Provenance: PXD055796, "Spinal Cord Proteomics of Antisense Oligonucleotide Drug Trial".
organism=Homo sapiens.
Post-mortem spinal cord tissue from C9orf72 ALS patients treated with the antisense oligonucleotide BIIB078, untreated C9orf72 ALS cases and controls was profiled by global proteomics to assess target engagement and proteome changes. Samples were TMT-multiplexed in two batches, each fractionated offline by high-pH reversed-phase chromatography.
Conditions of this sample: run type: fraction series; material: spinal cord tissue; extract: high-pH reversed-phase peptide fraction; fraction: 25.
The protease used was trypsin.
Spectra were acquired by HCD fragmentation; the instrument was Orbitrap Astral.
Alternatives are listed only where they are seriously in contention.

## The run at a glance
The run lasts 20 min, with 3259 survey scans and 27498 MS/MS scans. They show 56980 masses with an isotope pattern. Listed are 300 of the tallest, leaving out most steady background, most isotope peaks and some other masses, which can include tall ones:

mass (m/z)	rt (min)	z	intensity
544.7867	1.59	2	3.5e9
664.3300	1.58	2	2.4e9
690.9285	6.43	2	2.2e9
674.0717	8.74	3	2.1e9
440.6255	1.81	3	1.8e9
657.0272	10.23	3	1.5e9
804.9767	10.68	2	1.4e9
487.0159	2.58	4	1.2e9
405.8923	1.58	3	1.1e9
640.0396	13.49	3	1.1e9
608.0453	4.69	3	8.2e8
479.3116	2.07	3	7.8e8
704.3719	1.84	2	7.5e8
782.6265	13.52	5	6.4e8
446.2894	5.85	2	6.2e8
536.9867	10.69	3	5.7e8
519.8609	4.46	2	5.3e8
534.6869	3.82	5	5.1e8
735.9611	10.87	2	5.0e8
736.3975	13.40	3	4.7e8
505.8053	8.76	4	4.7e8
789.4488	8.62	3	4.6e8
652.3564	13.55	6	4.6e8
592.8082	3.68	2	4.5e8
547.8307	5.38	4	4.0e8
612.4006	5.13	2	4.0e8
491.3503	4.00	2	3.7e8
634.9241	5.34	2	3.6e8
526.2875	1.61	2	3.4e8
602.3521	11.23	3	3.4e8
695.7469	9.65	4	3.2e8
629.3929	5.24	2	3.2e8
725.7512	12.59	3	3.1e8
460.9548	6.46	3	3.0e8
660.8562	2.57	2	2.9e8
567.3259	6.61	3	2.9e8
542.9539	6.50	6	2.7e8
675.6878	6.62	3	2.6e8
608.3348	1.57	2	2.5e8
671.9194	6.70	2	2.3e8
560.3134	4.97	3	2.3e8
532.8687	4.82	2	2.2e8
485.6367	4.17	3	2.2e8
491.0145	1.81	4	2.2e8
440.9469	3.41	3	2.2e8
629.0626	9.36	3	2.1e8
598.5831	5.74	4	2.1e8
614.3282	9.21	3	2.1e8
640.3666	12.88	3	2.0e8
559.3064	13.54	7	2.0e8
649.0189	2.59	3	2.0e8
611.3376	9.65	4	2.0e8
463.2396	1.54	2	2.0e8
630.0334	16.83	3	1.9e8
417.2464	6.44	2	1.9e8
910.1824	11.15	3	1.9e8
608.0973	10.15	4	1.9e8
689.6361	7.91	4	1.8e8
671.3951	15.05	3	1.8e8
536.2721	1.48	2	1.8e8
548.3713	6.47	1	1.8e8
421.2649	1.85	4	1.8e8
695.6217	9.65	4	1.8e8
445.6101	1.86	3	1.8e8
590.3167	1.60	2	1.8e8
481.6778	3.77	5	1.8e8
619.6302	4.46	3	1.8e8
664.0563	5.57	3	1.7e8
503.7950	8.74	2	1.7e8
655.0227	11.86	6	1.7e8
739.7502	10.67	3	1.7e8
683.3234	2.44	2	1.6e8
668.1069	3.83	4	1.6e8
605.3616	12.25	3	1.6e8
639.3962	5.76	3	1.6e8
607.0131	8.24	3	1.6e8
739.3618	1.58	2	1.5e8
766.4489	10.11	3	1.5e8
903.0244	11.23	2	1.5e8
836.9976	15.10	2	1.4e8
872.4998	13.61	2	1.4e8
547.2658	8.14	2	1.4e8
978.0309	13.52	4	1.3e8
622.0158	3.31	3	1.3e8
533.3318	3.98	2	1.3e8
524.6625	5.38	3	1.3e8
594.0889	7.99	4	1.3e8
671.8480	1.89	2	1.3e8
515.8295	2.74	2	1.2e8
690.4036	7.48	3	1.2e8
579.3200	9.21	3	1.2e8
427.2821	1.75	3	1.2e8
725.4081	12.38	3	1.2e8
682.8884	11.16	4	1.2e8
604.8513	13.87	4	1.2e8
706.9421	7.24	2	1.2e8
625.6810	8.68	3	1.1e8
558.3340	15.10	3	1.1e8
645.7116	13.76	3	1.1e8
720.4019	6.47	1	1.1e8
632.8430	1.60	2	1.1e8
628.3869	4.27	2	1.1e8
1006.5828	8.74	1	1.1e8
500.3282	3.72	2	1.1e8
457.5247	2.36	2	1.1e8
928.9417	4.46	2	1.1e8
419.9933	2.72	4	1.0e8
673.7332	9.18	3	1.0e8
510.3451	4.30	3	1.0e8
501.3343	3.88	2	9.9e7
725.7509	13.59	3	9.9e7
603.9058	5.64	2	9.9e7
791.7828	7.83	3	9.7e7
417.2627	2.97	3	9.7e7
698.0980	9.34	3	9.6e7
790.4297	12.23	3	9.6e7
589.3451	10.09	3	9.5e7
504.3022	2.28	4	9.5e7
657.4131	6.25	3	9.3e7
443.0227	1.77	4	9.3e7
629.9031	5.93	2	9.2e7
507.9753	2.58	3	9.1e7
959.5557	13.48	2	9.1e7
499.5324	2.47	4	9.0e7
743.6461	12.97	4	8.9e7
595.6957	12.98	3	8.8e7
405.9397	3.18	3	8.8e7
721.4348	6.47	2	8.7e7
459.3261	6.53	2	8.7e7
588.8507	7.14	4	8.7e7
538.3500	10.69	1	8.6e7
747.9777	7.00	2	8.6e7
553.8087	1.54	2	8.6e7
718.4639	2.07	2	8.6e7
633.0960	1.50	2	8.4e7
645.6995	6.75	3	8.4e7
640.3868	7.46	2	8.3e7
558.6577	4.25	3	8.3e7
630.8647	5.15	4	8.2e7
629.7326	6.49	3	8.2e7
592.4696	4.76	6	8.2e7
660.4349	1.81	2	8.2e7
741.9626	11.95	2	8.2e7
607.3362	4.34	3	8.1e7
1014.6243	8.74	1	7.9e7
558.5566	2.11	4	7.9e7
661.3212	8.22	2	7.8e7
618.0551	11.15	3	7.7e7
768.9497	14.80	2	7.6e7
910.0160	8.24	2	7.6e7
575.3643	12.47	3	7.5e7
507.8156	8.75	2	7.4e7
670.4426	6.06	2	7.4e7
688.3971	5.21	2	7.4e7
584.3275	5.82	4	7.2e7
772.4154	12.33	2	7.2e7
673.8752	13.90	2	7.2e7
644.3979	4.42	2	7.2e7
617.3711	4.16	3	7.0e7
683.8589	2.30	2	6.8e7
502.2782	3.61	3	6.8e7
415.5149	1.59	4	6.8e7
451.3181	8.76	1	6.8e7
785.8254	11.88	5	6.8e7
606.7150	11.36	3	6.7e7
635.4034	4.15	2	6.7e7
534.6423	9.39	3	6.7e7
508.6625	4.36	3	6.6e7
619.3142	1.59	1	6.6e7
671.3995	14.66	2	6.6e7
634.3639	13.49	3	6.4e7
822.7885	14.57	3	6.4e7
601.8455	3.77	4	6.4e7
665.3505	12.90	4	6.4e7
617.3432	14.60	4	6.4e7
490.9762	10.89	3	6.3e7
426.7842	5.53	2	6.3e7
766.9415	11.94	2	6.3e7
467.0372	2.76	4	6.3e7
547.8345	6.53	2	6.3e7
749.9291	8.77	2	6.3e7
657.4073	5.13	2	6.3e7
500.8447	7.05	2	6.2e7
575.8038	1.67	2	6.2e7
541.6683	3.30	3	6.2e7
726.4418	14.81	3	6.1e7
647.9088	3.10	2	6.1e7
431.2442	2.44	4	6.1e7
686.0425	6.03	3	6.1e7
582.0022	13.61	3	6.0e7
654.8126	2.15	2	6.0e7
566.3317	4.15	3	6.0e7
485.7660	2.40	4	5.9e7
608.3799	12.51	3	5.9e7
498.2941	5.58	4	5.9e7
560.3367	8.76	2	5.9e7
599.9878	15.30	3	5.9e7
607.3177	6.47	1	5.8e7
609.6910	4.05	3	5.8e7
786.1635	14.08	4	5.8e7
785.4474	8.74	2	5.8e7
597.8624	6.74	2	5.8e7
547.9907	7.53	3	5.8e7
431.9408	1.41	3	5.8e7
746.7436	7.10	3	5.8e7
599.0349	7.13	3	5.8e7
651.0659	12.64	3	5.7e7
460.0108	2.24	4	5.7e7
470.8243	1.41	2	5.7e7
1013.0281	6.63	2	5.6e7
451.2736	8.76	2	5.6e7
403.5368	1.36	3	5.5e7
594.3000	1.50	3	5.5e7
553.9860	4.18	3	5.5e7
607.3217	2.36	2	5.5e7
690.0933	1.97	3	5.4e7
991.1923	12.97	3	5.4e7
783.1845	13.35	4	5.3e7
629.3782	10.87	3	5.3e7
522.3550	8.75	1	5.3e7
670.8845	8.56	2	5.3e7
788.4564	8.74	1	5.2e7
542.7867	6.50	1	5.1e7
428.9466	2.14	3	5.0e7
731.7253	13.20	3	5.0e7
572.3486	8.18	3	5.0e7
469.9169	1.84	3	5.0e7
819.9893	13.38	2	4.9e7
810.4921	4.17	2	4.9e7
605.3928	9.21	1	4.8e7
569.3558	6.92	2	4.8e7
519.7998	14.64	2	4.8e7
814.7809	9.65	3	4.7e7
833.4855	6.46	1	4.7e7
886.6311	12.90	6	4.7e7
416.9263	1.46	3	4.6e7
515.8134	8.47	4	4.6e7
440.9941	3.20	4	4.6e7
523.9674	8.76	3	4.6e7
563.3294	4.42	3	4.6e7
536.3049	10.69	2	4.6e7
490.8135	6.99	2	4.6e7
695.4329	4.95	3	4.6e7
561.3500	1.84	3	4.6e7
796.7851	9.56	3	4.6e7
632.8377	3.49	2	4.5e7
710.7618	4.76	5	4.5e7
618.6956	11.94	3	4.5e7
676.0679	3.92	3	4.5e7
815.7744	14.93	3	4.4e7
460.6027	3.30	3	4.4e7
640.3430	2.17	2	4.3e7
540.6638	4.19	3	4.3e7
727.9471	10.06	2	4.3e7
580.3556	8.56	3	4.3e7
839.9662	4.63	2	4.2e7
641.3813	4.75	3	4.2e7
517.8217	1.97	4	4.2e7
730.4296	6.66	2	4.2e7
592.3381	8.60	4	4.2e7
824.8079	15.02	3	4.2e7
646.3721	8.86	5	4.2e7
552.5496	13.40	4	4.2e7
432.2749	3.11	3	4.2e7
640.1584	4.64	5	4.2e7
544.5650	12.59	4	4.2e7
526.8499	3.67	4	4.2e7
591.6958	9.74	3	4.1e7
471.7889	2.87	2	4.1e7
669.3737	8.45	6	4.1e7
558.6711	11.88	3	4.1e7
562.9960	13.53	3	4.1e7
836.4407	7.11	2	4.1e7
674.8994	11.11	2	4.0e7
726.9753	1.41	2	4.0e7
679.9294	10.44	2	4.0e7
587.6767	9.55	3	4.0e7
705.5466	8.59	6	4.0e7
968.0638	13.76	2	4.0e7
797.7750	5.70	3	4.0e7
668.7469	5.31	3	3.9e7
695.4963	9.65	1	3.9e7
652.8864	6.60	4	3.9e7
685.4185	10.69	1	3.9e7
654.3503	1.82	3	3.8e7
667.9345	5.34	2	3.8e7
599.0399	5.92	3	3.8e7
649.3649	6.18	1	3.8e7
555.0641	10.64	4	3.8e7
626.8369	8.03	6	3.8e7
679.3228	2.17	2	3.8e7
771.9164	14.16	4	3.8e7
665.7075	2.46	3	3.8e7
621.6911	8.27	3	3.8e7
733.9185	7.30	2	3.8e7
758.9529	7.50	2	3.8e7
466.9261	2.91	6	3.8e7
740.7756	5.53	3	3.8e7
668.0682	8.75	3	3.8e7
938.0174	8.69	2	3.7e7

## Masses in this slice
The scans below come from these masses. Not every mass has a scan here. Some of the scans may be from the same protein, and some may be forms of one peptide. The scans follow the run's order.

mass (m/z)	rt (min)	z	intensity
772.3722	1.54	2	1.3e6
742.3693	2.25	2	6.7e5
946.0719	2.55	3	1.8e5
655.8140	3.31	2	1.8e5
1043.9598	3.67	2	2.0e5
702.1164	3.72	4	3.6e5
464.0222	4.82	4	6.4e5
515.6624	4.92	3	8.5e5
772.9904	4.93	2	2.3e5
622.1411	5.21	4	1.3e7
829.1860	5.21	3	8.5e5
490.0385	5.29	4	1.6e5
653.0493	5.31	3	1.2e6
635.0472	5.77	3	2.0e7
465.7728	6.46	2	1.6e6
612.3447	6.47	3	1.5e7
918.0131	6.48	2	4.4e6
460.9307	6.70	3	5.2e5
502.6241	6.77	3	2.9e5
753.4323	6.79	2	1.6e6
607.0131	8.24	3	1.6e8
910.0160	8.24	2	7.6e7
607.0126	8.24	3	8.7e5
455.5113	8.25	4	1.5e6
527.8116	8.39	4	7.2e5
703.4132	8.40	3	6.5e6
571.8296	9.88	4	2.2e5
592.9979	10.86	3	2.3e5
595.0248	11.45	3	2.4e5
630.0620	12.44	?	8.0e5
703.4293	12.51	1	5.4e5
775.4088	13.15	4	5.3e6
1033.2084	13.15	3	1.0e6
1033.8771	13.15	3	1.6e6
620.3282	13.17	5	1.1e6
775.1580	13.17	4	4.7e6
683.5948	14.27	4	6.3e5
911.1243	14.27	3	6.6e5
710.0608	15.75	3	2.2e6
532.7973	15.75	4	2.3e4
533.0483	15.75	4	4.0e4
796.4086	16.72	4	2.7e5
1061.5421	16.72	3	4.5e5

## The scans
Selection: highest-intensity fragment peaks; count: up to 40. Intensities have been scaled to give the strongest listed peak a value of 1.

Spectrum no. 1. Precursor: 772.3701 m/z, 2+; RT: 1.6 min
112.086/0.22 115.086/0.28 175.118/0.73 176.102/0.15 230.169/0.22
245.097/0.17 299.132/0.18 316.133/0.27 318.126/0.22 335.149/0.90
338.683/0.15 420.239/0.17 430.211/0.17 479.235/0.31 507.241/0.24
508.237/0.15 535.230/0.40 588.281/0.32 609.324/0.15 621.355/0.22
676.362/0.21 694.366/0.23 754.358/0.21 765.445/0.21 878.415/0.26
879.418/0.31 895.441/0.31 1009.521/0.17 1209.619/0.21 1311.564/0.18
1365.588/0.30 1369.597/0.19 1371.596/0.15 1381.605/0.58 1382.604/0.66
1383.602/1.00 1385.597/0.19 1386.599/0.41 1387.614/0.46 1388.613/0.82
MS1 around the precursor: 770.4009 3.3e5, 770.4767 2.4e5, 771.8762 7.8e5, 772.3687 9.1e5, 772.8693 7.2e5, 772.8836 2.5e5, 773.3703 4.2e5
Possible peptides:
* [+304.2071]-GSGSTVSEAEC[+57.0215]R (fairly confident, 90%)
From: PHD finger protein 24 (PHF24, Q9UPV7)
Fragment assignments: 112.09 imm. R-NH3; 175.12 y1; 318.13 y2-NH3; 335.15 y2; 535.23 y4; 676.36 b5-H2O; 694.37 b5; 1009.52 b8; 1369.60 b11

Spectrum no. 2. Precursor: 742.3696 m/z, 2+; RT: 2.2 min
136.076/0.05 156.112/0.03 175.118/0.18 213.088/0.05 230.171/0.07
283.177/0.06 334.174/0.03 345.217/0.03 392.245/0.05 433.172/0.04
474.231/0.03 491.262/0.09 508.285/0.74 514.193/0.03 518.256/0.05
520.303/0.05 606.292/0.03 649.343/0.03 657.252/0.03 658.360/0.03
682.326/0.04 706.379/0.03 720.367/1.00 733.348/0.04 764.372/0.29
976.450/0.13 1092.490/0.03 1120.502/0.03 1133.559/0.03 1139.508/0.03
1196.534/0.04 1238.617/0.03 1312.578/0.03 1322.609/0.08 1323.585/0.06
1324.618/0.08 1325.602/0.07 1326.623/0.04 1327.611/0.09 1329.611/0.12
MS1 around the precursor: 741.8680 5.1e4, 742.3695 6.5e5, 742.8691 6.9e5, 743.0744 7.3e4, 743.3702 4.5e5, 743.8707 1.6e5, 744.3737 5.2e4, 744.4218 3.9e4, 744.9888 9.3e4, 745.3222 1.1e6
Possible peptides:
* [+304.2071]-SQEDPDYGIR (confident, 99%)
From: Catalase (CAT, P04040)
Fragment assignments: 136.08 imm. Y; 175.12 y1; 213.09 int DP; 334.17 int YGI; 392.25 b1; 433.17 int PDYG; 491.26 y4-NH3; 508.29 y4; 520.30 b2; 606.29 y5-NH3; 649.34 b3; 720.37 y6; 764.37 b4; 976.45 b6; 1092.49 y9; 1139.51 b7; 1196.53 b8

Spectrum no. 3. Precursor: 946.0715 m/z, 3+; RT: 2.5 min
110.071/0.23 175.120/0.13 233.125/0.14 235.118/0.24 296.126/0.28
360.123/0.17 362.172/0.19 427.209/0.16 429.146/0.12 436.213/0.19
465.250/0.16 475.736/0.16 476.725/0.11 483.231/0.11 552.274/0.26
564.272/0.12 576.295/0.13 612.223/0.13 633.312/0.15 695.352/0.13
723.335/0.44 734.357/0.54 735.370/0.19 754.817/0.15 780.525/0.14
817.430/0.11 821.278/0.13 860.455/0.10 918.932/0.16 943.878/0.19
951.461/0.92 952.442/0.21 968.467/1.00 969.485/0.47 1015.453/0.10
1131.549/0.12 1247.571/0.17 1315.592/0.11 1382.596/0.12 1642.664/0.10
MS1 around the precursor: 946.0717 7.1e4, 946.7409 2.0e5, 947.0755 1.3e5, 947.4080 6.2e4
Possible peptides:
* [+304.2071]-C[+57.0215]SGNIDPM[+15.9949]DPDAC[+57.0215]DPHTGQC[+57.0215]LR (leaning, 80%)
* [+304.2071]-C[+57.0215]SGNIDP[+15.9949]MDPDAC[+57.0215]DPHTGQC[+57.0215]LR (doubtful, 5%)
* anything else (doubtful, 15%)
The doubt is over which residue is modified.
From: Laminin subunit beta-2 (LAMB2, P55268)
Fragment assignments, assuming the first: 110.07 imm. H; 175.12 y1; 235.12 int PH; 360.12 int DPM[+15.9949]; 427.21 y7-H2O(2+); 436.21 y7(2+); 465.25 b1; 475.74 y8-H2O(2+); 552.27 b2; 576.30 y4; 633.31 y5; 723.34 b4; 734.36 y6; 754.82 y13-H2O(2+); 951.46 b6; 968.47 y8

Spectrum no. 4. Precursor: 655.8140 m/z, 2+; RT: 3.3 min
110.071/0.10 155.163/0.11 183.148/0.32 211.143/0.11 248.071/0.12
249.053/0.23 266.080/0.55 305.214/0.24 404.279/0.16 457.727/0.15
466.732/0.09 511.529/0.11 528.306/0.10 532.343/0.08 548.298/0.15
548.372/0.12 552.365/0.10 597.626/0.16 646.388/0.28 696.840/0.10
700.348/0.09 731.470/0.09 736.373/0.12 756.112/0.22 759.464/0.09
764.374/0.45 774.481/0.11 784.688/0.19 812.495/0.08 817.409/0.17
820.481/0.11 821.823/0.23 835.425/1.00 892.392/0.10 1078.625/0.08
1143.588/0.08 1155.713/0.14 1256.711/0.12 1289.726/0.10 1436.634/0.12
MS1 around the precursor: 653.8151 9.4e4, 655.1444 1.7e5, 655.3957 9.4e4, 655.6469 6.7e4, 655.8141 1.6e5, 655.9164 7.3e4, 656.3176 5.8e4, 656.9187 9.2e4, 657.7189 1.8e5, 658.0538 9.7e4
Possible peptides:
* [+304.2071]-AGDSEAPLC[+57.0215]S (fairly confident, 90%)
From: CAAX prenyl protease 2 (RCE1, Q9Y256)
Fragment assignments: 248.07 y2-H2O; 266.08 y2; 305.21 whole tag; 548.30 b3; 764.37 b5; 817.41 b6-H2O; 835.43 b6

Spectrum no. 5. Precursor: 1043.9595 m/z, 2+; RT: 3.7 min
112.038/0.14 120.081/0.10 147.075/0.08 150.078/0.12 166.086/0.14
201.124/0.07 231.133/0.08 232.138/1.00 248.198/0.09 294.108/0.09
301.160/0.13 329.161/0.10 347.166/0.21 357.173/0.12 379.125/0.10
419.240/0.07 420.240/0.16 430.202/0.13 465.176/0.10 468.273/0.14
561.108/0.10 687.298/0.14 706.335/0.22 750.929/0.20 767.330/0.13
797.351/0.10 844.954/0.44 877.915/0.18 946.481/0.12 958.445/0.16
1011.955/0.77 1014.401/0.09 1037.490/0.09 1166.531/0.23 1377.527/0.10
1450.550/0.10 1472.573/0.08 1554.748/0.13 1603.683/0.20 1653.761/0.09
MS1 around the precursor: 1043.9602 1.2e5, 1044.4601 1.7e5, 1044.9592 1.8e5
Possible peptides: unknown

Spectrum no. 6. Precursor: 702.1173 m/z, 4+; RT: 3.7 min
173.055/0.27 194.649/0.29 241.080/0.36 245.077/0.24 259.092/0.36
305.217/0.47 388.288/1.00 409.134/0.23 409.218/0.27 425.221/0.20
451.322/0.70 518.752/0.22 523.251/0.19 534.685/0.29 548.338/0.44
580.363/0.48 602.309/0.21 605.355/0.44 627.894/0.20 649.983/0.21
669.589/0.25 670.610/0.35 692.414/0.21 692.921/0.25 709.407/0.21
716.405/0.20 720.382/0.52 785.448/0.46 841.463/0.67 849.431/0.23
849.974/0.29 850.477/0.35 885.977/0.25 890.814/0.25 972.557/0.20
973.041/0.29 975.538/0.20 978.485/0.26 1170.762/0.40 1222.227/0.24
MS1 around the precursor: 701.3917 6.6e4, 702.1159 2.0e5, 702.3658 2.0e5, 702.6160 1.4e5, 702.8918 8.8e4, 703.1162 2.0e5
Possible peptides:
* DK[+304.2071]GDEEEEGEEK[+304.2071]LEEK[+304.2071] (confident, 99%)
From: Calnexin (CANX, P27824)
Fragment assignments: 173.06 int GD; 241.08 int EE-H2O; 245.08 int DE; 259.09 int EE; 305.22 whole tag; 425.22 b5(2+); 451.32 y1; 548.34 b2; 580.36 y2; 605.36 b3; 627.89 y5(2+); 692.41 y6(2+); 692.92 y6(2+) 13C; 709.41 y3; 720.38 b4; 785.45 y8(2+); 841.46 y9-NH3(2+); 849.43 b5; 849.97 y9(2+); 850.48 y9(2+) 13C; 978.49 b6

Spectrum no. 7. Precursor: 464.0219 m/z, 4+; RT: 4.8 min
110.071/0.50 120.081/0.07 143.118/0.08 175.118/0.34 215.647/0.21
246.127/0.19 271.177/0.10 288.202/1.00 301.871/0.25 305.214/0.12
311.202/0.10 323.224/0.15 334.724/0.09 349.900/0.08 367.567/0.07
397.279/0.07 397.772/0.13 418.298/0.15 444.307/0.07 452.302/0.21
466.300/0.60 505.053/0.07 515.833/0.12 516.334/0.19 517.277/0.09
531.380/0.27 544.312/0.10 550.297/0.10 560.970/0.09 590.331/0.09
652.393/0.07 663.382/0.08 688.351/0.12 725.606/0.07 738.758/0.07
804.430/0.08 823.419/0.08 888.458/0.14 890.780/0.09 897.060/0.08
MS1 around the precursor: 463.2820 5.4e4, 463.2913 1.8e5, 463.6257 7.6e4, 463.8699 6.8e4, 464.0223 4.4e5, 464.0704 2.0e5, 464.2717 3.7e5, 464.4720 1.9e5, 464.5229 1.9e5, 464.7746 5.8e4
Possible peptides:
* [+304.2071]-K[+304.2071]GHVC[+57.0215]IFDIR (confident, 99%)
From: DmX-like protein 2 (DMXL2, Q8TDJ6)
Fragment assignments: 110.07 imm. H; 120.08 imm. F; 175.12 y1; 271.18 y2-NH3; 288.20 y2; 305.21 whole tag; 311.20 b3(3+); 397.77 b2(2+); 466.30 b3(2+); 515.83 b4(2+); 550.30 y4; 652.39 b6(2+); 663.38 y5; 823.42 y6

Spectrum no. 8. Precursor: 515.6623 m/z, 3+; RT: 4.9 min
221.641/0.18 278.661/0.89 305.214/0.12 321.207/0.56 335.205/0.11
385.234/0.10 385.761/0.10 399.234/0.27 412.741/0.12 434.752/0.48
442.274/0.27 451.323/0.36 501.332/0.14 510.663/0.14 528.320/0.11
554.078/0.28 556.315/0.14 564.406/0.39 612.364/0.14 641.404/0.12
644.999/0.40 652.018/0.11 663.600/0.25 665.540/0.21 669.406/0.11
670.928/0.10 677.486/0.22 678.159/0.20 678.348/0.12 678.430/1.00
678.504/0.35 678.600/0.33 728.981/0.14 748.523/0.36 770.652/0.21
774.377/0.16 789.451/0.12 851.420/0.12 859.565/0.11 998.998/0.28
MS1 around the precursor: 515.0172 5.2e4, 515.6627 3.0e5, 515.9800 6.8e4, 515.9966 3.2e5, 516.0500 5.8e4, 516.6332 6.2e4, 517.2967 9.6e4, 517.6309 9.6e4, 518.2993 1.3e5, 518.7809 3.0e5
Possible peptides:
* [+304.2071]-HNIQALLK[+304.2071] (confident, 99%)
From: cAMP-dependent protein kinase type I-alpha regulatory subunit (PRKAR1A, P10644)
Fragment assignments: 221.64 b1(2+); 278.66 b2(2+); 305.21 whole tag; 335.21 b3(2+); 399.23 b4(2+); 434.75 b5(2+); 442.27 b1; 451.32 y1; 528.32 a2; 556.32 b2; 564.41 y2; 641.40 a3; 669.41 b3; 677.49 y3; 748.52 y4; 859.57 y5-NH3

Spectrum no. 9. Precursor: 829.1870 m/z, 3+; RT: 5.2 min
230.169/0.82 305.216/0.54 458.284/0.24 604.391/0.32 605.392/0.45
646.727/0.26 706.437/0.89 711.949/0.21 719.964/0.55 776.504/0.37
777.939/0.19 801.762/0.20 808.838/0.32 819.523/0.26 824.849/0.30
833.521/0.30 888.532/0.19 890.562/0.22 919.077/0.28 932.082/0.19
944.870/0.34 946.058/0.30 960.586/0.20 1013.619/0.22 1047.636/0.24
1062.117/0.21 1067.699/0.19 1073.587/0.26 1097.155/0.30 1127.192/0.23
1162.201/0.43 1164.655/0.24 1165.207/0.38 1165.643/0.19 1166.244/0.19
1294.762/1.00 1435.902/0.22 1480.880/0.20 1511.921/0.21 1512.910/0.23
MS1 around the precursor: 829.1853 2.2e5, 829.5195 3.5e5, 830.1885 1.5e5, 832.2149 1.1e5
Possible peptides:
* [+304.2071]-GK[+304.2071]K[+304.2071]PDIDITGPK[+304.2071] (fairly confident, 90%)
From: Neuroblast differentiation-associated protein AHNAK (AHNAK, Q09666)
Fragment assignments: 305.22 whole tag; 605.39 y3; 706.44 y4; 719.96 b5(2+); 776.50 b6(2+); 819.52 y5; 890.56 b8(2+); 932.08 b9-H2O(2+); 960.59 b10-H2O(2+); 1047.64 y7

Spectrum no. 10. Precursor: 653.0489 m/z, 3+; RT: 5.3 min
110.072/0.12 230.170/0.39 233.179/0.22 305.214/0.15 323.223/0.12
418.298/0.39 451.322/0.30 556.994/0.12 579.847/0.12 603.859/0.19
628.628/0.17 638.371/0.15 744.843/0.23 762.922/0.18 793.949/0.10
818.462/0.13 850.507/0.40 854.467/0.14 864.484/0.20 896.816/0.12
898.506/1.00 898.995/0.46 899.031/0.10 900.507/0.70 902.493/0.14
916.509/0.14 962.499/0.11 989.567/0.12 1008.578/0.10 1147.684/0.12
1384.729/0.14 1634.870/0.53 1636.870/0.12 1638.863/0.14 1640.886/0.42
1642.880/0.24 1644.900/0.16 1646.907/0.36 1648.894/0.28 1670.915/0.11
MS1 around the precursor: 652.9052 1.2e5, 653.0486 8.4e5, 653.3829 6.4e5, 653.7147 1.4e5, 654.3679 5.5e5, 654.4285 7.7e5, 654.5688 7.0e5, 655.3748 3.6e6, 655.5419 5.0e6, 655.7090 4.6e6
Possible peptides:
* [+304.2071]-LFGEVTRPTNSK[+304.2071] (fairly confident, 90%)
From: Small ribosomal subunit protein mS33 (MRPS33, Q9Y291)
Fragment assignments: 305.21 whole tag; 418.30 b1; 451.32 y1; 603.86 y8(2+); 850.51 b5; 989.57 y6-NH3

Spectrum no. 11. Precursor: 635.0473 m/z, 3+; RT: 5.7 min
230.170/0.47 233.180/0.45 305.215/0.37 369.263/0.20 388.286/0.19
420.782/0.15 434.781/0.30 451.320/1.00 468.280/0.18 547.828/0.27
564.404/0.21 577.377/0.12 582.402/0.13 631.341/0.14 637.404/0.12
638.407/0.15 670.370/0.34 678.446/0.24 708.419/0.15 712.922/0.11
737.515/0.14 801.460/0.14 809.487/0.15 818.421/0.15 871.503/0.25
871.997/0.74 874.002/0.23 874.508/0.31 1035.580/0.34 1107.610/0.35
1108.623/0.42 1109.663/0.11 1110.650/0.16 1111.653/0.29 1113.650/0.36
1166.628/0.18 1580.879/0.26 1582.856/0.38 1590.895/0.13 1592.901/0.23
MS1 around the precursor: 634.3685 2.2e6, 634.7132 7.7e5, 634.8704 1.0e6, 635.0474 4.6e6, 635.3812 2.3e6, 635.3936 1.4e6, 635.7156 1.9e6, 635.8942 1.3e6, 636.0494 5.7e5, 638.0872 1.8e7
Possible peptides:
* [+304.2071]-K[+304.2071]MPEMNIK[+304.2071] (confident, 99%)
From: Neuroblast differentiation-associated protein AHNAK (AHNAK, Q09666)
Fragment assignments: 305.22 whole tag; 369.26 b1(2+); 434.78 b2(2+); 451.32 y1; 547.83 b4(2+); 564.40 y2; 670.37 b6(2+); 678.45 y3; 737.52 b1; 809.49 y4; 1035.58 y6; 1166.63 y7

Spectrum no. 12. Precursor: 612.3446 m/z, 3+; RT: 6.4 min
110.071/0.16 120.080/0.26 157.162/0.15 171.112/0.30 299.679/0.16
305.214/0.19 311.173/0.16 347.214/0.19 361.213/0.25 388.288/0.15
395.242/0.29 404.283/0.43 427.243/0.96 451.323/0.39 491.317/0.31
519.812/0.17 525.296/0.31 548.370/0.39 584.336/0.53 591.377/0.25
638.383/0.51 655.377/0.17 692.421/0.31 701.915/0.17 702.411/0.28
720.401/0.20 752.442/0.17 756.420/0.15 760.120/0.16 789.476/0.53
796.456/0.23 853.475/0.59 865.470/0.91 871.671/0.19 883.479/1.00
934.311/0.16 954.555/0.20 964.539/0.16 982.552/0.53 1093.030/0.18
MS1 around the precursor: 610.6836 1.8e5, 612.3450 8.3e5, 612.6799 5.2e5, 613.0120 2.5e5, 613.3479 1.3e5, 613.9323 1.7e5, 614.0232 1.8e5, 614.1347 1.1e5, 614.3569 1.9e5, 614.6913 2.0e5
Possible peptides:
* [+304.2071]-VSFTGSVPTGM[+15.9949]K[+304.2071] (confident, 99%)
From: 4-trimethylaminobutyraldehyde dehydrogenase (ALDH9A1, P49189)
Fragment assignments: 120.08 imm. F; 299.68 y2(2+); 305.21 whole tag; 395.24 y5-CH4SO(2+); 404.28 b1; 427.24 y5(2+); 451.32 y1; 491.32 b2; 591.38 y3-CH4SO; 638.38 b3; 655.38 y3; 692.42 y4-CH4SO; 756.42 y4; 789.48 y5-CH4SO; 796.46 b5; 853.48 y5; 865.47 b6-H2O; 883.48 b6; 954.56 a7; 964.54 b7-H2O; 982.55 b7

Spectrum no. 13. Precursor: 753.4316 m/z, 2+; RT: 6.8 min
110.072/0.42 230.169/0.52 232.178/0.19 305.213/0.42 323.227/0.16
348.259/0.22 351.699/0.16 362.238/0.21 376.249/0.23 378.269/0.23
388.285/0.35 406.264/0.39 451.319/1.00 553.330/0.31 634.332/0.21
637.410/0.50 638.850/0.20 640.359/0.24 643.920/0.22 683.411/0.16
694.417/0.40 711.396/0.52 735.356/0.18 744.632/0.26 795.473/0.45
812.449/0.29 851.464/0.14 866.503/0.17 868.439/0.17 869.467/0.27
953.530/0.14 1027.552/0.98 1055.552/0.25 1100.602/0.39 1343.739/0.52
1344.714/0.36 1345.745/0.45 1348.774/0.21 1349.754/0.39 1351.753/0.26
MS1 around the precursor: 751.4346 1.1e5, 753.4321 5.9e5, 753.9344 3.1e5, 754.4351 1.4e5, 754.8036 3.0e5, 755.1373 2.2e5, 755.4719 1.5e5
Possible peptides:
* [+304.2071]-TFSATGWK[+304.2071] (confident, 99%)
From: Kynurenine--oxoglutarate transaminase 1 (KYAT1, Q16773)
Fragment assignments: 305.21 whole tag; 378.27 a1; 406.26 b1; 451.32 y1; 553.33 b2; 637.41 y2; 640.36 b3; 694.42 y3; 711.40 b4; 795.47 y4; 812.45 b5; 851.46 b6-H2O; 866.50 y5; 869.47 b6; 953.53 y6; 1027.55 a7; 1055.55 b7; 1100.60 y7

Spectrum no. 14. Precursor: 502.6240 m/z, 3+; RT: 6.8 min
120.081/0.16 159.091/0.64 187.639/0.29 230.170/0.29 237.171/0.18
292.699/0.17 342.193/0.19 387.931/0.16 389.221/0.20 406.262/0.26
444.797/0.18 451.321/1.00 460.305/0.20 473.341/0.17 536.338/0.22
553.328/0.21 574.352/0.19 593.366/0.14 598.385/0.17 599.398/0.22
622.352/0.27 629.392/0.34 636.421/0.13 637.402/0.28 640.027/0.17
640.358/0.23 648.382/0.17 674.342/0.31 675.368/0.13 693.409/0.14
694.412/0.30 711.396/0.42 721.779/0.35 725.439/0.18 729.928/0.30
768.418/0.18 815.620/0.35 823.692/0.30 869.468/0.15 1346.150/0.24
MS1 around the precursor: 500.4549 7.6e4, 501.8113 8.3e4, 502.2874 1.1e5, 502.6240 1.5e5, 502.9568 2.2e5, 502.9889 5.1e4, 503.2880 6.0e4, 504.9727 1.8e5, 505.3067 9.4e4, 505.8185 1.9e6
The same neutral mass as scan 13, at another charge and at about the same time. Recurring here: that scan's b1, b2, b3, b4, b6, y1, y2 and y3.
Possible peptides:
* [+304.2071]-TFSATGWK[+304.2071] (confident, 99%)
From: Kynurenine--oxoglutarate transaminase 1 (KYAT1, Q16773)
Fragment assignments: 120.08 imm. F; 159.09 imm. W; 406.26 b1; 451.32 y1; 553.33 b2; 622.35 b3-H2O; 637.40 y2; 640.36 b3; 694.41 y3; 711.40 b4; 869.47 b6

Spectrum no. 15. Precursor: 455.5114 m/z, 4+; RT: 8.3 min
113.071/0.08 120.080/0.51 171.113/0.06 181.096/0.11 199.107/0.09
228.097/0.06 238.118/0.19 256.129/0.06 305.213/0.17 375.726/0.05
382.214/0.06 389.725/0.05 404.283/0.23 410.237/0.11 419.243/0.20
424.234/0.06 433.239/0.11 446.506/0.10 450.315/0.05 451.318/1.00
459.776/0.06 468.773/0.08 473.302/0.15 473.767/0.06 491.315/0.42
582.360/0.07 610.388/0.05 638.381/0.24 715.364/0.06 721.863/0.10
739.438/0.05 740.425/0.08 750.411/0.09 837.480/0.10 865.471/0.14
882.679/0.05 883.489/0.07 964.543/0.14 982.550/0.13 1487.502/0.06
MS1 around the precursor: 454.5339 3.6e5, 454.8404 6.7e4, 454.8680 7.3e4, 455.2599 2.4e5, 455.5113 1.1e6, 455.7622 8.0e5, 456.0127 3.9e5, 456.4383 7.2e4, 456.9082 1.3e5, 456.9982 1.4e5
Compared with scan 12, the neutral mass is about 16.00 Da lighter. Recurring here: scan 12's b1, b2, b3, b6, b7 and y1. Shifted by that mass, divided by the ion's charge: that scan's y4 to 740.43, y5 to 837.48, y5(2+) to 419.24.
Possible peptides:
* [+304.2071]-VSFTGSVPTGMK[+304.2071] (confident, 99%)
From: 4-trimethylaminobutyraldehyde dehydrogenase (ALDH9A1, P49189)
Fragment assignments: 120.08 imm. F; 171.11 int PT-CO; 181.10 int PT-H2O; 199.11 int PT; 238.12 int PTG-H2O; 256.13 int PTG; 305.21 whole tag; 404.28 b1; 410.24 y5-H2O(2+); 419.24 y5(2+); 451.32 y1; 459.78 y6-H2O(2+); 468.77 y6(2+); 473.30 b2-H2O; 491.32 b2; 582.36 y2; 610.39 a3; 638.38 b3; 739.44 b4; 740.43 y4; 837.48 y5; 865.47 b6-H2O; 883.49 b6; 964.54 b7-H2O; 982.55 b7

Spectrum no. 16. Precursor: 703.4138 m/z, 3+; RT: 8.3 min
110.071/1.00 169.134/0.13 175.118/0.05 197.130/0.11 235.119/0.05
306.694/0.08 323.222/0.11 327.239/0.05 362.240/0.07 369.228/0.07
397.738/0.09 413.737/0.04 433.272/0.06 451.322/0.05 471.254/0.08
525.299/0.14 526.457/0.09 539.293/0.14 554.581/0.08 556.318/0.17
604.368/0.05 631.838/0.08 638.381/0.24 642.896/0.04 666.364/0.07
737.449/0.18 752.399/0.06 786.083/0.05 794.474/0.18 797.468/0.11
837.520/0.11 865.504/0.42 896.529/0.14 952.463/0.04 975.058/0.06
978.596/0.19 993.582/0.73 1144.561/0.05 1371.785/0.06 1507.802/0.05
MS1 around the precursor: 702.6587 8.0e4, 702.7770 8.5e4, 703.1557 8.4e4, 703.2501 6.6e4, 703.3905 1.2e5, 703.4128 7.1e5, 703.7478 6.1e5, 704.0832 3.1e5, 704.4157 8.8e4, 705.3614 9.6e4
Possible peptides:
* [+304.2071]-GYIVGAIHPVIQPVGQR (confident, 99%)
From: Raftlin-2 (RFTN2, Q52LD8)
Fragment assignments: 110.07 imm. H; 169.13 int PV-CO; 175.12 y1; 197.13 int PV; 235.12 int HP; 362.24 b1; 525.30 b2; 539.29 y5-NH3; 556.32 y5; 638.38 b3; 737.45 b4; 794.47 b5; 797.47 y7; 865.50 b6; 896.53 y8; 978.60 b7; 993.58 y9; 1371.79 y13

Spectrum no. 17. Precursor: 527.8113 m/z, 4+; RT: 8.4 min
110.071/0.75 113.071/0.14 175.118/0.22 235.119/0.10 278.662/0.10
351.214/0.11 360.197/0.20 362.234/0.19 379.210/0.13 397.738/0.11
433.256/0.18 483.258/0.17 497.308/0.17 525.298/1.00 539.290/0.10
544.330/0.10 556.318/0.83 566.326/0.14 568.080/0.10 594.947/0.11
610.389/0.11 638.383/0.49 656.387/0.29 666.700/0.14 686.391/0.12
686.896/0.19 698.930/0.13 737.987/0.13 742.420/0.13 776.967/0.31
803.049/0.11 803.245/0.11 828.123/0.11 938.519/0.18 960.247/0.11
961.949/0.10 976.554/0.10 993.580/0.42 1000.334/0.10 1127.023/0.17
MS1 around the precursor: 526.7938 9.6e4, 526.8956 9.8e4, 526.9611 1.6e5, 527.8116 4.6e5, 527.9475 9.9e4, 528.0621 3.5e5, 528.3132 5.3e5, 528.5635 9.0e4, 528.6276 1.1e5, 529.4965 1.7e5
Same neutral mass as scan 16, in a different charge state and at about the same time. Recurring here: scan 16's b1, b2, b3, y1, y5 and y9.
Possible peptides:
* [+304.2071]-GYIVGAIHPVIQPVGQR (confident, 99%)
From: Raftlin-2 (RFTN2, Q52LD8)
Fragment assignments: 110.07 imm. H; 175.12 y1; 235.12 int HP; 278.66 y5(2+); 360.20 y3; 362.23 b1; 525.30 b2; 539.29 y5-NH3; 556.32 y5; 610.39 a3; 638.38 b3; 656.39 b10(2+); 686.39 y13(2+); 686.90 y13(2+) 13C; 976.55 y9-NH3; 993.58 y9

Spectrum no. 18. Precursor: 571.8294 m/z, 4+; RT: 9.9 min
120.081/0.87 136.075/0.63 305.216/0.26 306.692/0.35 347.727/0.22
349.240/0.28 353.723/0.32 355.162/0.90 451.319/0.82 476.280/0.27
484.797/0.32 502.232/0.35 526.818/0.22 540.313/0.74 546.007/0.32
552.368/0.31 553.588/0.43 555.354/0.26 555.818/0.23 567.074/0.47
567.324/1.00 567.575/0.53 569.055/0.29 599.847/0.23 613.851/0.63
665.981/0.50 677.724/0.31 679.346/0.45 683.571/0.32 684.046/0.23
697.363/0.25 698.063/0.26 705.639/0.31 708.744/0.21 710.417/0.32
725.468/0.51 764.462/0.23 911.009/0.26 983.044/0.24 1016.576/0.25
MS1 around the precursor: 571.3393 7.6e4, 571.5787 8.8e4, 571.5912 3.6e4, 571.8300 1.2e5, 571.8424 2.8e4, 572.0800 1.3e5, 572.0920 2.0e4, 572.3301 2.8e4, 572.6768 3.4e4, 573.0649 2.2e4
Possible peptides:
* [+304.2071]-LHGLPEQFLYGTATK[+304.2071] selected as M+1 (confident, 99%)
From: DNA topoisomerase 2-beta (TOP2B, Q02880)
Fragment assignments: 120.08 imm. F; 136.08 imm. Y; 305.22 whole tag; 306.69 b3(2+); 353.72 y4-H2O(2+); 355.16 int PEQ; 451.32 y1; 476.28 b6(2+); 502.23 int PEQF; 540.31 b7(2+); 552.37 y2; 555.35 b2; 567.07 p-H2O(4+); 567.32 p-NH3(4+); 567.58 p-NH3(4+) 13C; 613.85 b8(2+); 725.47 b4; 764.46 y5-NH3

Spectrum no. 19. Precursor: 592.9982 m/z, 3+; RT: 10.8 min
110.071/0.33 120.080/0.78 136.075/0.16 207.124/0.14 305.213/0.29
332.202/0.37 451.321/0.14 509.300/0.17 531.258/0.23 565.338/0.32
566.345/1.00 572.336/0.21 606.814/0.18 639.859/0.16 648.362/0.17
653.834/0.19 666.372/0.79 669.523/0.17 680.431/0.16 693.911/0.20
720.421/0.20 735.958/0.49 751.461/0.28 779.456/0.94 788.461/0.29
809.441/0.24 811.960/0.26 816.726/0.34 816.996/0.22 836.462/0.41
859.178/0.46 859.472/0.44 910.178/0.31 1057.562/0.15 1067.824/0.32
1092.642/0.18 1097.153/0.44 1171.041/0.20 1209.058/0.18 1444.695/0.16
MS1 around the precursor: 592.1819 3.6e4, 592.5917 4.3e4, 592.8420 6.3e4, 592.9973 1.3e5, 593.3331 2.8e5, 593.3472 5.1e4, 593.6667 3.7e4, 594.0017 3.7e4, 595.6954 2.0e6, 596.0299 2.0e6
Possible peptides:
* [+304.2071]-PYTIMFGPDK[+304.2071] (confident, 99%)
From: Calnexin (CANX, P27824)
Fragment assignments: 120.08 imm. F; 136.08 imm. Y; 305.21 whole tag; 332.20 y3(2+); 451.32 y1; 565.34 b2; 566.35 y2; 648.36 b3-H2O; 666.37 b3; 720.42 y4; 751.46 a4; 779.46 b4; 1057.56 b6

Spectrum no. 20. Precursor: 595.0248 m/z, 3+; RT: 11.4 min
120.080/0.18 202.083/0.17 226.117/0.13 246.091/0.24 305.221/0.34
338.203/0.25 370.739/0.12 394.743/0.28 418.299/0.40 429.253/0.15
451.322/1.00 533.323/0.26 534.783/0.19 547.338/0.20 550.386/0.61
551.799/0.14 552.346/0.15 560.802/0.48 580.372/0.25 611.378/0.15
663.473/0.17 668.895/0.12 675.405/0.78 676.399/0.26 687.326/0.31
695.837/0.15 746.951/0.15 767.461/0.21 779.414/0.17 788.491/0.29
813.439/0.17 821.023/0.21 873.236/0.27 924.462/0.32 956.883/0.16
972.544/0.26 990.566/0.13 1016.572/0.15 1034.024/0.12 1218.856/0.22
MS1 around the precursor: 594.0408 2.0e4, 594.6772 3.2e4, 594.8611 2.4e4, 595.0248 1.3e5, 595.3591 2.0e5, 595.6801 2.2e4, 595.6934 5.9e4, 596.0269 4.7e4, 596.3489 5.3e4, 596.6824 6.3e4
Possible peptides:
* [+304.2071]-IEQLSNMIVK[+304.2071] (confident, 99%)
From: Transforming growth factor beta-2 proprotein (TGFB2, P61812)
Fragment assignments: 418.30 b1; 451.32 y1; 547.34 b2; 550.39 y2; 663.47 y3; 675.41 b3; 788.49 b4; 972.54 b6-NH3

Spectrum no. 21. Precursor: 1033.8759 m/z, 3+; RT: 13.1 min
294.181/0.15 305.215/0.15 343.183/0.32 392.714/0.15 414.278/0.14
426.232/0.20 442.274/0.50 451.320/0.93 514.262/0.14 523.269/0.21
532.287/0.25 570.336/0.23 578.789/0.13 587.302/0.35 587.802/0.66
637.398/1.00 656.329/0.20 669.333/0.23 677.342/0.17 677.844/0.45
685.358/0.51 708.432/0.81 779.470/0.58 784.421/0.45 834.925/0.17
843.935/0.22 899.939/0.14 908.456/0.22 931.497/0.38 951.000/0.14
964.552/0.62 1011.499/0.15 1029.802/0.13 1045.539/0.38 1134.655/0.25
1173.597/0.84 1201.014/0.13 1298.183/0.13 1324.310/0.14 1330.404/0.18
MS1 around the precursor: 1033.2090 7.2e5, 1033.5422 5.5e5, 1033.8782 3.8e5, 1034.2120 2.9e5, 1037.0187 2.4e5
Possible peptides:
* [+304.2071]-HQDVFNQPTLNSFMGLGQAAWK[+304.2071] selected as M+2 (fairly confident, 90%)
* [+304.2071]-HQDVFNQPTLN[+0.9840]SFMGLGQAAWK[+304.2071] selected as M+1 (doubtful, 10%)
The extra dalton could be deamidation or an isotope peak.
From: Fumarylacetoacetase (FAH, P16930)
Fragment assignments, assuming the first: 305.22 whole tag; 343.18 b3(2+); 392.71 b4(2+); 414.28 a1; 426.23 int PTLN; 442.27 b1; 451.32 y1; 514.26 b6-H2O(2+); 523.27 b6(2+); 570.34 b2; 578.79 b7-NH3(2+); 587.30 b7(2+); 587.80 b7(2+) 13C; 637.40 y2; 677.34 b9-H2O(2+); 677.84 b9-NH3(2+); 685.36 b3; 708.43 y3; 779.47 y4; 784.42 b4; 834.93 b12-NH3(2+); 908.46 b13-NH3(2+); 931.50 b5; 964.55 y6; 1045.54 b6; 1134.66 y8; 1173.60 b7

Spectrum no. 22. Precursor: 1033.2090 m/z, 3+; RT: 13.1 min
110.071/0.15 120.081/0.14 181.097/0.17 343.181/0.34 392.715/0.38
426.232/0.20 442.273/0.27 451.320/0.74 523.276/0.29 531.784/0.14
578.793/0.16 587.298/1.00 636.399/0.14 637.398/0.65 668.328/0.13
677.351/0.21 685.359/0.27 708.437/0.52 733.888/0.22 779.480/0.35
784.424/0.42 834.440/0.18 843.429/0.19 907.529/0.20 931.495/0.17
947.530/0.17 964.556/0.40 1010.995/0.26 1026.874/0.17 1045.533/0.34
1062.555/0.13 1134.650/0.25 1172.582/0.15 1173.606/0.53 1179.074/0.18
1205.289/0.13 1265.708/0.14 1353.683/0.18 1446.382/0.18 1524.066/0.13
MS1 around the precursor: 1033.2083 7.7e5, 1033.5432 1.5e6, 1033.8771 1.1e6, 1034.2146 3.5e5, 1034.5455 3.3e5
Possible peptides:
* [+304.2071]-HQDVFNQPTLNSFMGLGQAAWK[+304.2071] (confident, 99%)
From: Fumarylacetoacetase (FAH, P16930)
Fragment assignments: 110.07 imm. H; 120.08 imm. F; 343.18 b3(2+); 392.72 b4(2+); 426.23 int PTLN; 442.27 b1; 451.32 y1; 523.28 b6(2+); 578.79 b7-NH3(2+); 587.30 b7(2+); 637.40 y2; 668.33 b3-NH3; 677.35 b9-H2O(2+); 685.36 b3; 708.44 y3; 733.89 b10-H2O(2+); 779.48 y4; 784.42 b4; 834.44 b12-H2O(2+); 843.43 b12(2+); 907.53 y5; 931.50 b5; 947.53 y6-NH3; 964.56 y6; 1011.00 b15(2+); 1045.53 b6; 1134.65 y8; 1173.61 b7; 1265.71 y9; 1353.68 b9-H2O

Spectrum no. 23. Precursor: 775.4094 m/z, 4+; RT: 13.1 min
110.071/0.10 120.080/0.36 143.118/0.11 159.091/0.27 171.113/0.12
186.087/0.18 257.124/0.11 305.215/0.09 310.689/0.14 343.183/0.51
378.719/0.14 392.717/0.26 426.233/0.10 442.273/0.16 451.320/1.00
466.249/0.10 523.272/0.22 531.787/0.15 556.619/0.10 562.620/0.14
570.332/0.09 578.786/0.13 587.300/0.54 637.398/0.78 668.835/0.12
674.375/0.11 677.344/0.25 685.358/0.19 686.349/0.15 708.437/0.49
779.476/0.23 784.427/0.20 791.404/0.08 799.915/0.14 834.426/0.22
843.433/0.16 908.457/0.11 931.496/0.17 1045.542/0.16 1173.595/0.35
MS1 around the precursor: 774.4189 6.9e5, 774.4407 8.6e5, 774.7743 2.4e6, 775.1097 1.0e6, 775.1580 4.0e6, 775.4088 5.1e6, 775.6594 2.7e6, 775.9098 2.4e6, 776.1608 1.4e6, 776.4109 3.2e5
Possible peptides:
* [+304.2071]-HQDVFNQPTLNSFMGLGQAAWK[+304.2071] selected as M+1 (confident, 99%)
From: Fumarylacetoacetase (FAH, P16930)
Fragment assignments: 110.07 imm. H; 120.08 imm. F; 143.12 int GL-CO; 159.09 imm. W; 171.11 int GL; 186.09 int GQ; 257.12 int GQA; 305.22 whole tag; 310.69 y2-NH3(2+); 343.18 b3(2+); 392.72 b4(2+); 426.23 int PTLN; 442.27 b1; 451.32 y1; 466.25 b5(2+); 523.27 b6(2+); 570.33 b2; 578.79 b7-NH3(2+); 587.30 b7(2+); 637.40 y2; 677.34 b9-H2O(2+); 685.36 b3; 686.35 b9(2+); 708.44 y3; 779.48 y4; 784.43 b4; 791.40 b11-NH3(2+); 799.92 b11(2+); 834.43 b12-H2O(2+); 843.43 b12(2+); 908.46 b13-NH3(2+); 931.50 b5; 1045.54 b6; 1173.60 b7

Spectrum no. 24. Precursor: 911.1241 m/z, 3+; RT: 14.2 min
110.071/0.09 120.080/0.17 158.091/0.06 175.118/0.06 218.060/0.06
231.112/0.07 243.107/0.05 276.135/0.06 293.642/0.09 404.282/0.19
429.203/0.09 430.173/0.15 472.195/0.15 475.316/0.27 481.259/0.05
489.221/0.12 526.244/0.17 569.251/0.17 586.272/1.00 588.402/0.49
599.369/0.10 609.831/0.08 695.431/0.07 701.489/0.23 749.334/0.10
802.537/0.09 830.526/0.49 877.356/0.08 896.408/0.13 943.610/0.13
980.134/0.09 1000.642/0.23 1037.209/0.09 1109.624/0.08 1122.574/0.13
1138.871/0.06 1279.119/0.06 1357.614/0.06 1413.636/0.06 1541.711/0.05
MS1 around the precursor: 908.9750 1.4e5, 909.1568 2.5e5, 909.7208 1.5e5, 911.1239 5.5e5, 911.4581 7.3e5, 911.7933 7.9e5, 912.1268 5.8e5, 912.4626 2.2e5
Possible peptides:
* [+304.2071]-VALLELGC[+57.0215]GTGANFQFYPPGC[+57.0215]R (confident, 99%)
From: Thiol S-methyltransferase TMT1B (TMT1B, Q6UX53)
Fragment assignments: 120.08 imm. F; 158.09 y1-NH3; 175.12 y1; 218.06 int GC[+57.0215]; 243.11 int GAN; 276.14 int FQ; 293.64 y5(2+); 404.28 b1; 472.20 y4-NH3; 475.32 b2; 489.22 y4; 569.25 y5-NH3; 586.27 y5; 588.40 b3; 701.49 b4; 749.33 y6; 802.54 a5; 830.53 b5; 896.41 y7; 943.61 b6; 1000.64 b7; 1413.64 y12

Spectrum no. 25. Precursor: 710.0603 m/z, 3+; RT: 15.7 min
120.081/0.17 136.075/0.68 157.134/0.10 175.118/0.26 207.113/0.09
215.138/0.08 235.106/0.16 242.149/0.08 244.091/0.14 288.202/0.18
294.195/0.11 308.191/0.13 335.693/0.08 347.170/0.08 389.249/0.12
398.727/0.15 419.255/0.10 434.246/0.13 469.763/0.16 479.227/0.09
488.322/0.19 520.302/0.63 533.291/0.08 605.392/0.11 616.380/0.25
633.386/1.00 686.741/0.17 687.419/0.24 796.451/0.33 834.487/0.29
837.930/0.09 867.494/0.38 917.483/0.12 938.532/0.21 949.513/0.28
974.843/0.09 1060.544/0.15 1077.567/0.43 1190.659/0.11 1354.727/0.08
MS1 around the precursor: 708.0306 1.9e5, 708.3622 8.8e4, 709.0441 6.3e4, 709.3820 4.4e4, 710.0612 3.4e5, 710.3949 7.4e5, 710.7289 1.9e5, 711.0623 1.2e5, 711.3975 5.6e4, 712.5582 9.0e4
Possible peptides:
* [+304.2071]-NTIYAALQDFAQVTLR (confident, 99%)
From: Cytoplasmic FMR1-interacting protein 2 (CYFIP2, Q96F07)
Fragment assignments: 120.08 imm. F; 136.08 imm. Y; 175.12 y1; 207.11 int YA-CO; 215.14 int TI; 235.11 int YA; 242.15 int LQ; 244.09 int QD; 288.20 y2; 335.69 y6-NH3(2+); 347.17 int FAQ; 389.25 y3; 419.26 b1; 488.32 y4; 520.30 b2; 605.39 a3; 616.38 y5; 633.39 b3; 687.42 y6; 796.45 b4; 834.49 y7; 867.49 b5; 938.53 b6; 949.51 y8; 1060.54 y9-NH3; 1077.57 y9; 1190.66 y10

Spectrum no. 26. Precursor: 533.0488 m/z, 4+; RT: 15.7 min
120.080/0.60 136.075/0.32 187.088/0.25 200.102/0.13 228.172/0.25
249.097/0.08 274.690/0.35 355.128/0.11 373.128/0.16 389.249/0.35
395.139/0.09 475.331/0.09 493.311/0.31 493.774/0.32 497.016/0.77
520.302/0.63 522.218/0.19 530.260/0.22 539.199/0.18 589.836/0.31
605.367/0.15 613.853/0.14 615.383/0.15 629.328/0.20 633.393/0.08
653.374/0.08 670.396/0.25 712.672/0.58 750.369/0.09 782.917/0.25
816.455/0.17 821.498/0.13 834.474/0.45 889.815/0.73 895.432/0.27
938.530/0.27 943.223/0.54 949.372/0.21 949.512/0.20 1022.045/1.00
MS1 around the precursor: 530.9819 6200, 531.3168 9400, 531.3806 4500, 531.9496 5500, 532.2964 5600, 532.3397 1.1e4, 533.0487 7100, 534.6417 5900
Possible peptides:
* [+304.2071]-NTIYAALQDFAQVTLR selected as M+1 (leaning, 65%)
* anything else (doubtful, 35%)
From: Cytoplasmic FMR1-interacting protein 2 (CYFIP2, Q96F07), if the peptide is right
Fragment assignments: 120.08 imm. F; 136.08 imm. Y; 389.25 y3; 520.30 b2; 615.38 b3-H2O; 633.39 b3; 670.40 y6-NH3; 834.47 y7; 938.53 b6; 949.51 y8

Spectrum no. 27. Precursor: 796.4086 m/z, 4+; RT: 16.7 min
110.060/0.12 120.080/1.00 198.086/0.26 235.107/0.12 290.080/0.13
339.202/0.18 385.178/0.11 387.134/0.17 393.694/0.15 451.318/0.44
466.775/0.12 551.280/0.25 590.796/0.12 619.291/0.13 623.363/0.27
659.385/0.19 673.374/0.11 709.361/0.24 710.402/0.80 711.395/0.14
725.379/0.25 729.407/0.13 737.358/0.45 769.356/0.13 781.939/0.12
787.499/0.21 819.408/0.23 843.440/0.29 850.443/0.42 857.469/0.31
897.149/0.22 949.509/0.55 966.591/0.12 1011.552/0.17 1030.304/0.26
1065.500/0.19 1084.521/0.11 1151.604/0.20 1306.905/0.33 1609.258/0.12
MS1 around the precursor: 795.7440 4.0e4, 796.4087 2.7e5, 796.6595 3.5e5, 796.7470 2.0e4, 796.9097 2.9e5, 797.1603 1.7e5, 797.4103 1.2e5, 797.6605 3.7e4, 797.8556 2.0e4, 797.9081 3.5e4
Possible peptides:
* [+304.2071]-MDWLVPATC[+57.0215]EPIQSVFFFSGDK[+304.2071] (fairly confident, 90%)
From: Vitronectin (VTN, P04004)
Fragment assignments: 120.08 imm. F; 235.11 int FS; 290.08 int C[+57.0215]E; 339.20 int PIQ; 387.13 int C[+57.0215]EP; 451.32 y1; 551.28 b2; 623.36 y3; 709.36 a3; 710.40 y4; 737.36 b3; 850.44 b4; 857.47 y5; 949.51 b5; 1151.60 y7

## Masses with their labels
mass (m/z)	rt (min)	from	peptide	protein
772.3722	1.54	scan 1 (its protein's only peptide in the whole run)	[+304.2071]-GSGSTVSEAEC[+57.0215]R	PHF24 (rests on one peptide)
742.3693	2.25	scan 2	[+304.2071]-SQEDPDYGIR	CAT
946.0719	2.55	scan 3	[+304.2071]-C[+57.0215]SGNIDPM[+15.9949]DPDAC[+57.0215]DPHTGQC[+57.0215]LR (site uncertain)	LAMB2
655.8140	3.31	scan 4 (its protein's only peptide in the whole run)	[+304.2071]-AGDSEAPLC[+57.0215]S	RCE1 (rests on one peptide)
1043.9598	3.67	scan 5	unknown	-
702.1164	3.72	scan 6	DK[+304.2071]GDEEEEGEEK[+304.2071]LEEK[+304.2071]	CANX
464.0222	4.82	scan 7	[+304.2071]-K[+304.2071]GHVC[+57.0215]IFDIR	DMXL2
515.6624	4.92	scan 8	[+304.2071]-HNIQALLK[+304.2071]	PRKAR1A
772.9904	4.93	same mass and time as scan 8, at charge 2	[+304.2071]-HNIQALLK[+304.2071]	PRKAR1A
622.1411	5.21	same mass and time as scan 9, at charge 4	[+304.2071]-GK[+304.2071]K[+304.2071]PDIDITGPK[+304.2071]	AHNAK
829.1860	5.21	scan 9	[+304.2071]-GK[+304.2071]K[+304.2071]PDIDITGPK[+304.2071]	AHNAK
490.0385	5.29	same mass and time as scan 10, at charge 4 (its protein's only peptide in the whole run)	[+304.2071]-LFGEVTRPTNSK[+304.2071]	MRPS33 (rests on one peptide)
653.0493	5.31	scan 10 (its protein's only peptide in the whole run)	[+304.2071]-LFGEVTRPTNSK[+304.2071]	MRPS33 (rests on one peptide)
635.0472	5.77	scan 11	[+304.2071]-K[+304.2071]MPEMNIK[+304.2071]	AHNAK
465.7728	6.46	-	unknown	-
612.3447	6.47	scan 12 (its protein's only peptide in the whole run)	[+304.2071]-VSFTGSVPTGM[+15.9949]K[+304.2071]	ALDH9A1 (rests on one peptide)
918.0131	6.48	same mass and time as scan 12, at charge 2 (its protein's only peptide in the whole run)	[+304.2071]-VSFTGSVPTGM[+15.9949]K[+304.2071]	ALDH9A1 (rests on one peptide)
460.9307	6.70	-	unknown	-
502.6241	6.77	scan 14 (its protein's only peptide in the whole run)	[+304.2071]-TFSATGWK[+304.2071]	KYAT1 (rests on one peptide)
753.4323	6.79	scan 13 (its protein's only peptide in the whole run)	[+304.2071]-TFSATGWK[+304.2071]	KYAT1 (rests on one peptide)
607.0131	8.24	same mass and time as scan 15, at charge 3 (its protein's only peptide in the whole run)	[+304.2071]-VSFTGSVPTGMK[+304.2071]	ALDH9A1 (rests on one peptide)
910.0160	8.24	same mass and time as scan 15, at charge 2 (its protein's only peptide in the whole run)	[+304.2071]-VSFTGSVPTGMK[+304.2071]	ALDH9A1 (rests on one peptide)
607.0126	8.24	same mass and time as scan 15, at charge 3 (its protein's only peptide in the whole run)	[+304.2071]-VSFTGSVPTGMK[+304.2071]	ALDH9A1 (rests on one peptide)
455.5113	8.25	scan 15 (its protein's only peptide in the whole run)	[+304.2071]-VSFTGSVPTGMK[+304.2071]	ALDH9A1 (rests on one peptide)
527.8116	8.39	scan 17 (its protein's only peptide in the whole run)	[+304.2071]-GYIVGAIHPVIQPVGQR	RFTN2 (rests on one peptide)
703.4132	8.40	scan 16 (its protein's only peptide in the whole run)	[+304.2071]-GYIVGAIHPVIQPVGQR	RFTN2 (rests on one peptide)
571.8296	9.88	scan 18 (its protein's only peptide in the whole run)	[+304.2071]-LHGLPEQFLYGTATK[+304.2071] selected as M+1	TOP2B (rests on one peptide)
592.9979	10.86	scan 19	[+304.2071]-PYTIMFGPDK[+304.2071]	CANX
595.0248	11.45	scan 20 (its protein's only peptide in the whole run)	[+304.2071]-IEQLSNMIVK[+304.2071]	TGFB2 (rests on one peptide)
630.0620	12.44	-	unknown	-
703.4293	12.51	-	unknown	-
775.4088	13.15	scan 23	[+304.2071]-HQDVFNQPTLNSFMGLGQAAWK[+304.2071] selected as M+1	FAH
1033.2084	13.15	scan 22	[+304.2071]-HQDVFNQPTLNSFMGLGQAAWK[+304.2071]	FAH
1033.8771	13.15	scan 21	[+304.2071]-HQDVFNQPTLNSFMGLGQAAWK[+304.2071] selected as M+2	FAH
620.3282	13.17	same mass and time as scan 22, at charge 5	[+304.2071]-HQDVFNQPTLNSFMGLGQAAWK[+304.2071]	FAH
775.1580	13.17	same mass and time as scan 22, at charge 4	[+304.2071]-HQDVFNQPTLNSFMGLGQAAWK[+304.2071]	FAH
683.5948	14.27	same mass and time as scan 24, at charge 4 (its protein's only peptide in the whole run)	[+304.2071]-VALLELGC[+57.0215]GTGANFQFYPPGC[+57.0215]R	TMT1B (rests on one peptide)
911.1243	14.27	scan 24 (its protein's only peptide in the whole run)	[+304.2071]-VALLELGC[+57.0215]GTGANFQFYPPGC[+57.0215]R	TMT1B (rests on one peptide)
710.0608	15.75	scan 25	[+304.2071]-NTIYAALQDFAQVTLR	CYFIP2
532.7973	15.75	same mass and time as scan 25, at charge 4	[+304.2071]-NTIYAALQDFAQVTLR	CYFIP2
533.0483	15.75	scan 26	[+304.2071]-NTIYAALQDFAQVTLR selected as M+1 (uncertain)	CYFIP2, if the peptide is right
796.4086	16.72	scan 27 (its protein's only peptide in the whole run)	[+304.2071]-MDWLVPATC[+57.0215]EPIQSVFFFSGDK[+304.2071]	VTN (rests on one peptide)
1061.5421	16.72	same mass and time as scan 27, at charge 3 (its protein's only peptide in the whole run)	[+304.2071]-MDWLVPATC[+57.0215]EPIQSVFFFSGDK[+304.2071]	VTN (rests on one peptide)

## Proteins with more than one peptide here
- Scans 6 and 19: 2 peptides of Calnexin (CANX, P27824). These scans cover residues 184-193 and 536-551 of its 592 residues.
- Scans 9 and 11: 2 peptides of Neuroblast differentiation-associated protein AHNAK (AHNAK, Q09666). These scans cover residues 807-814 and 3373-3384 of its 5890 residues.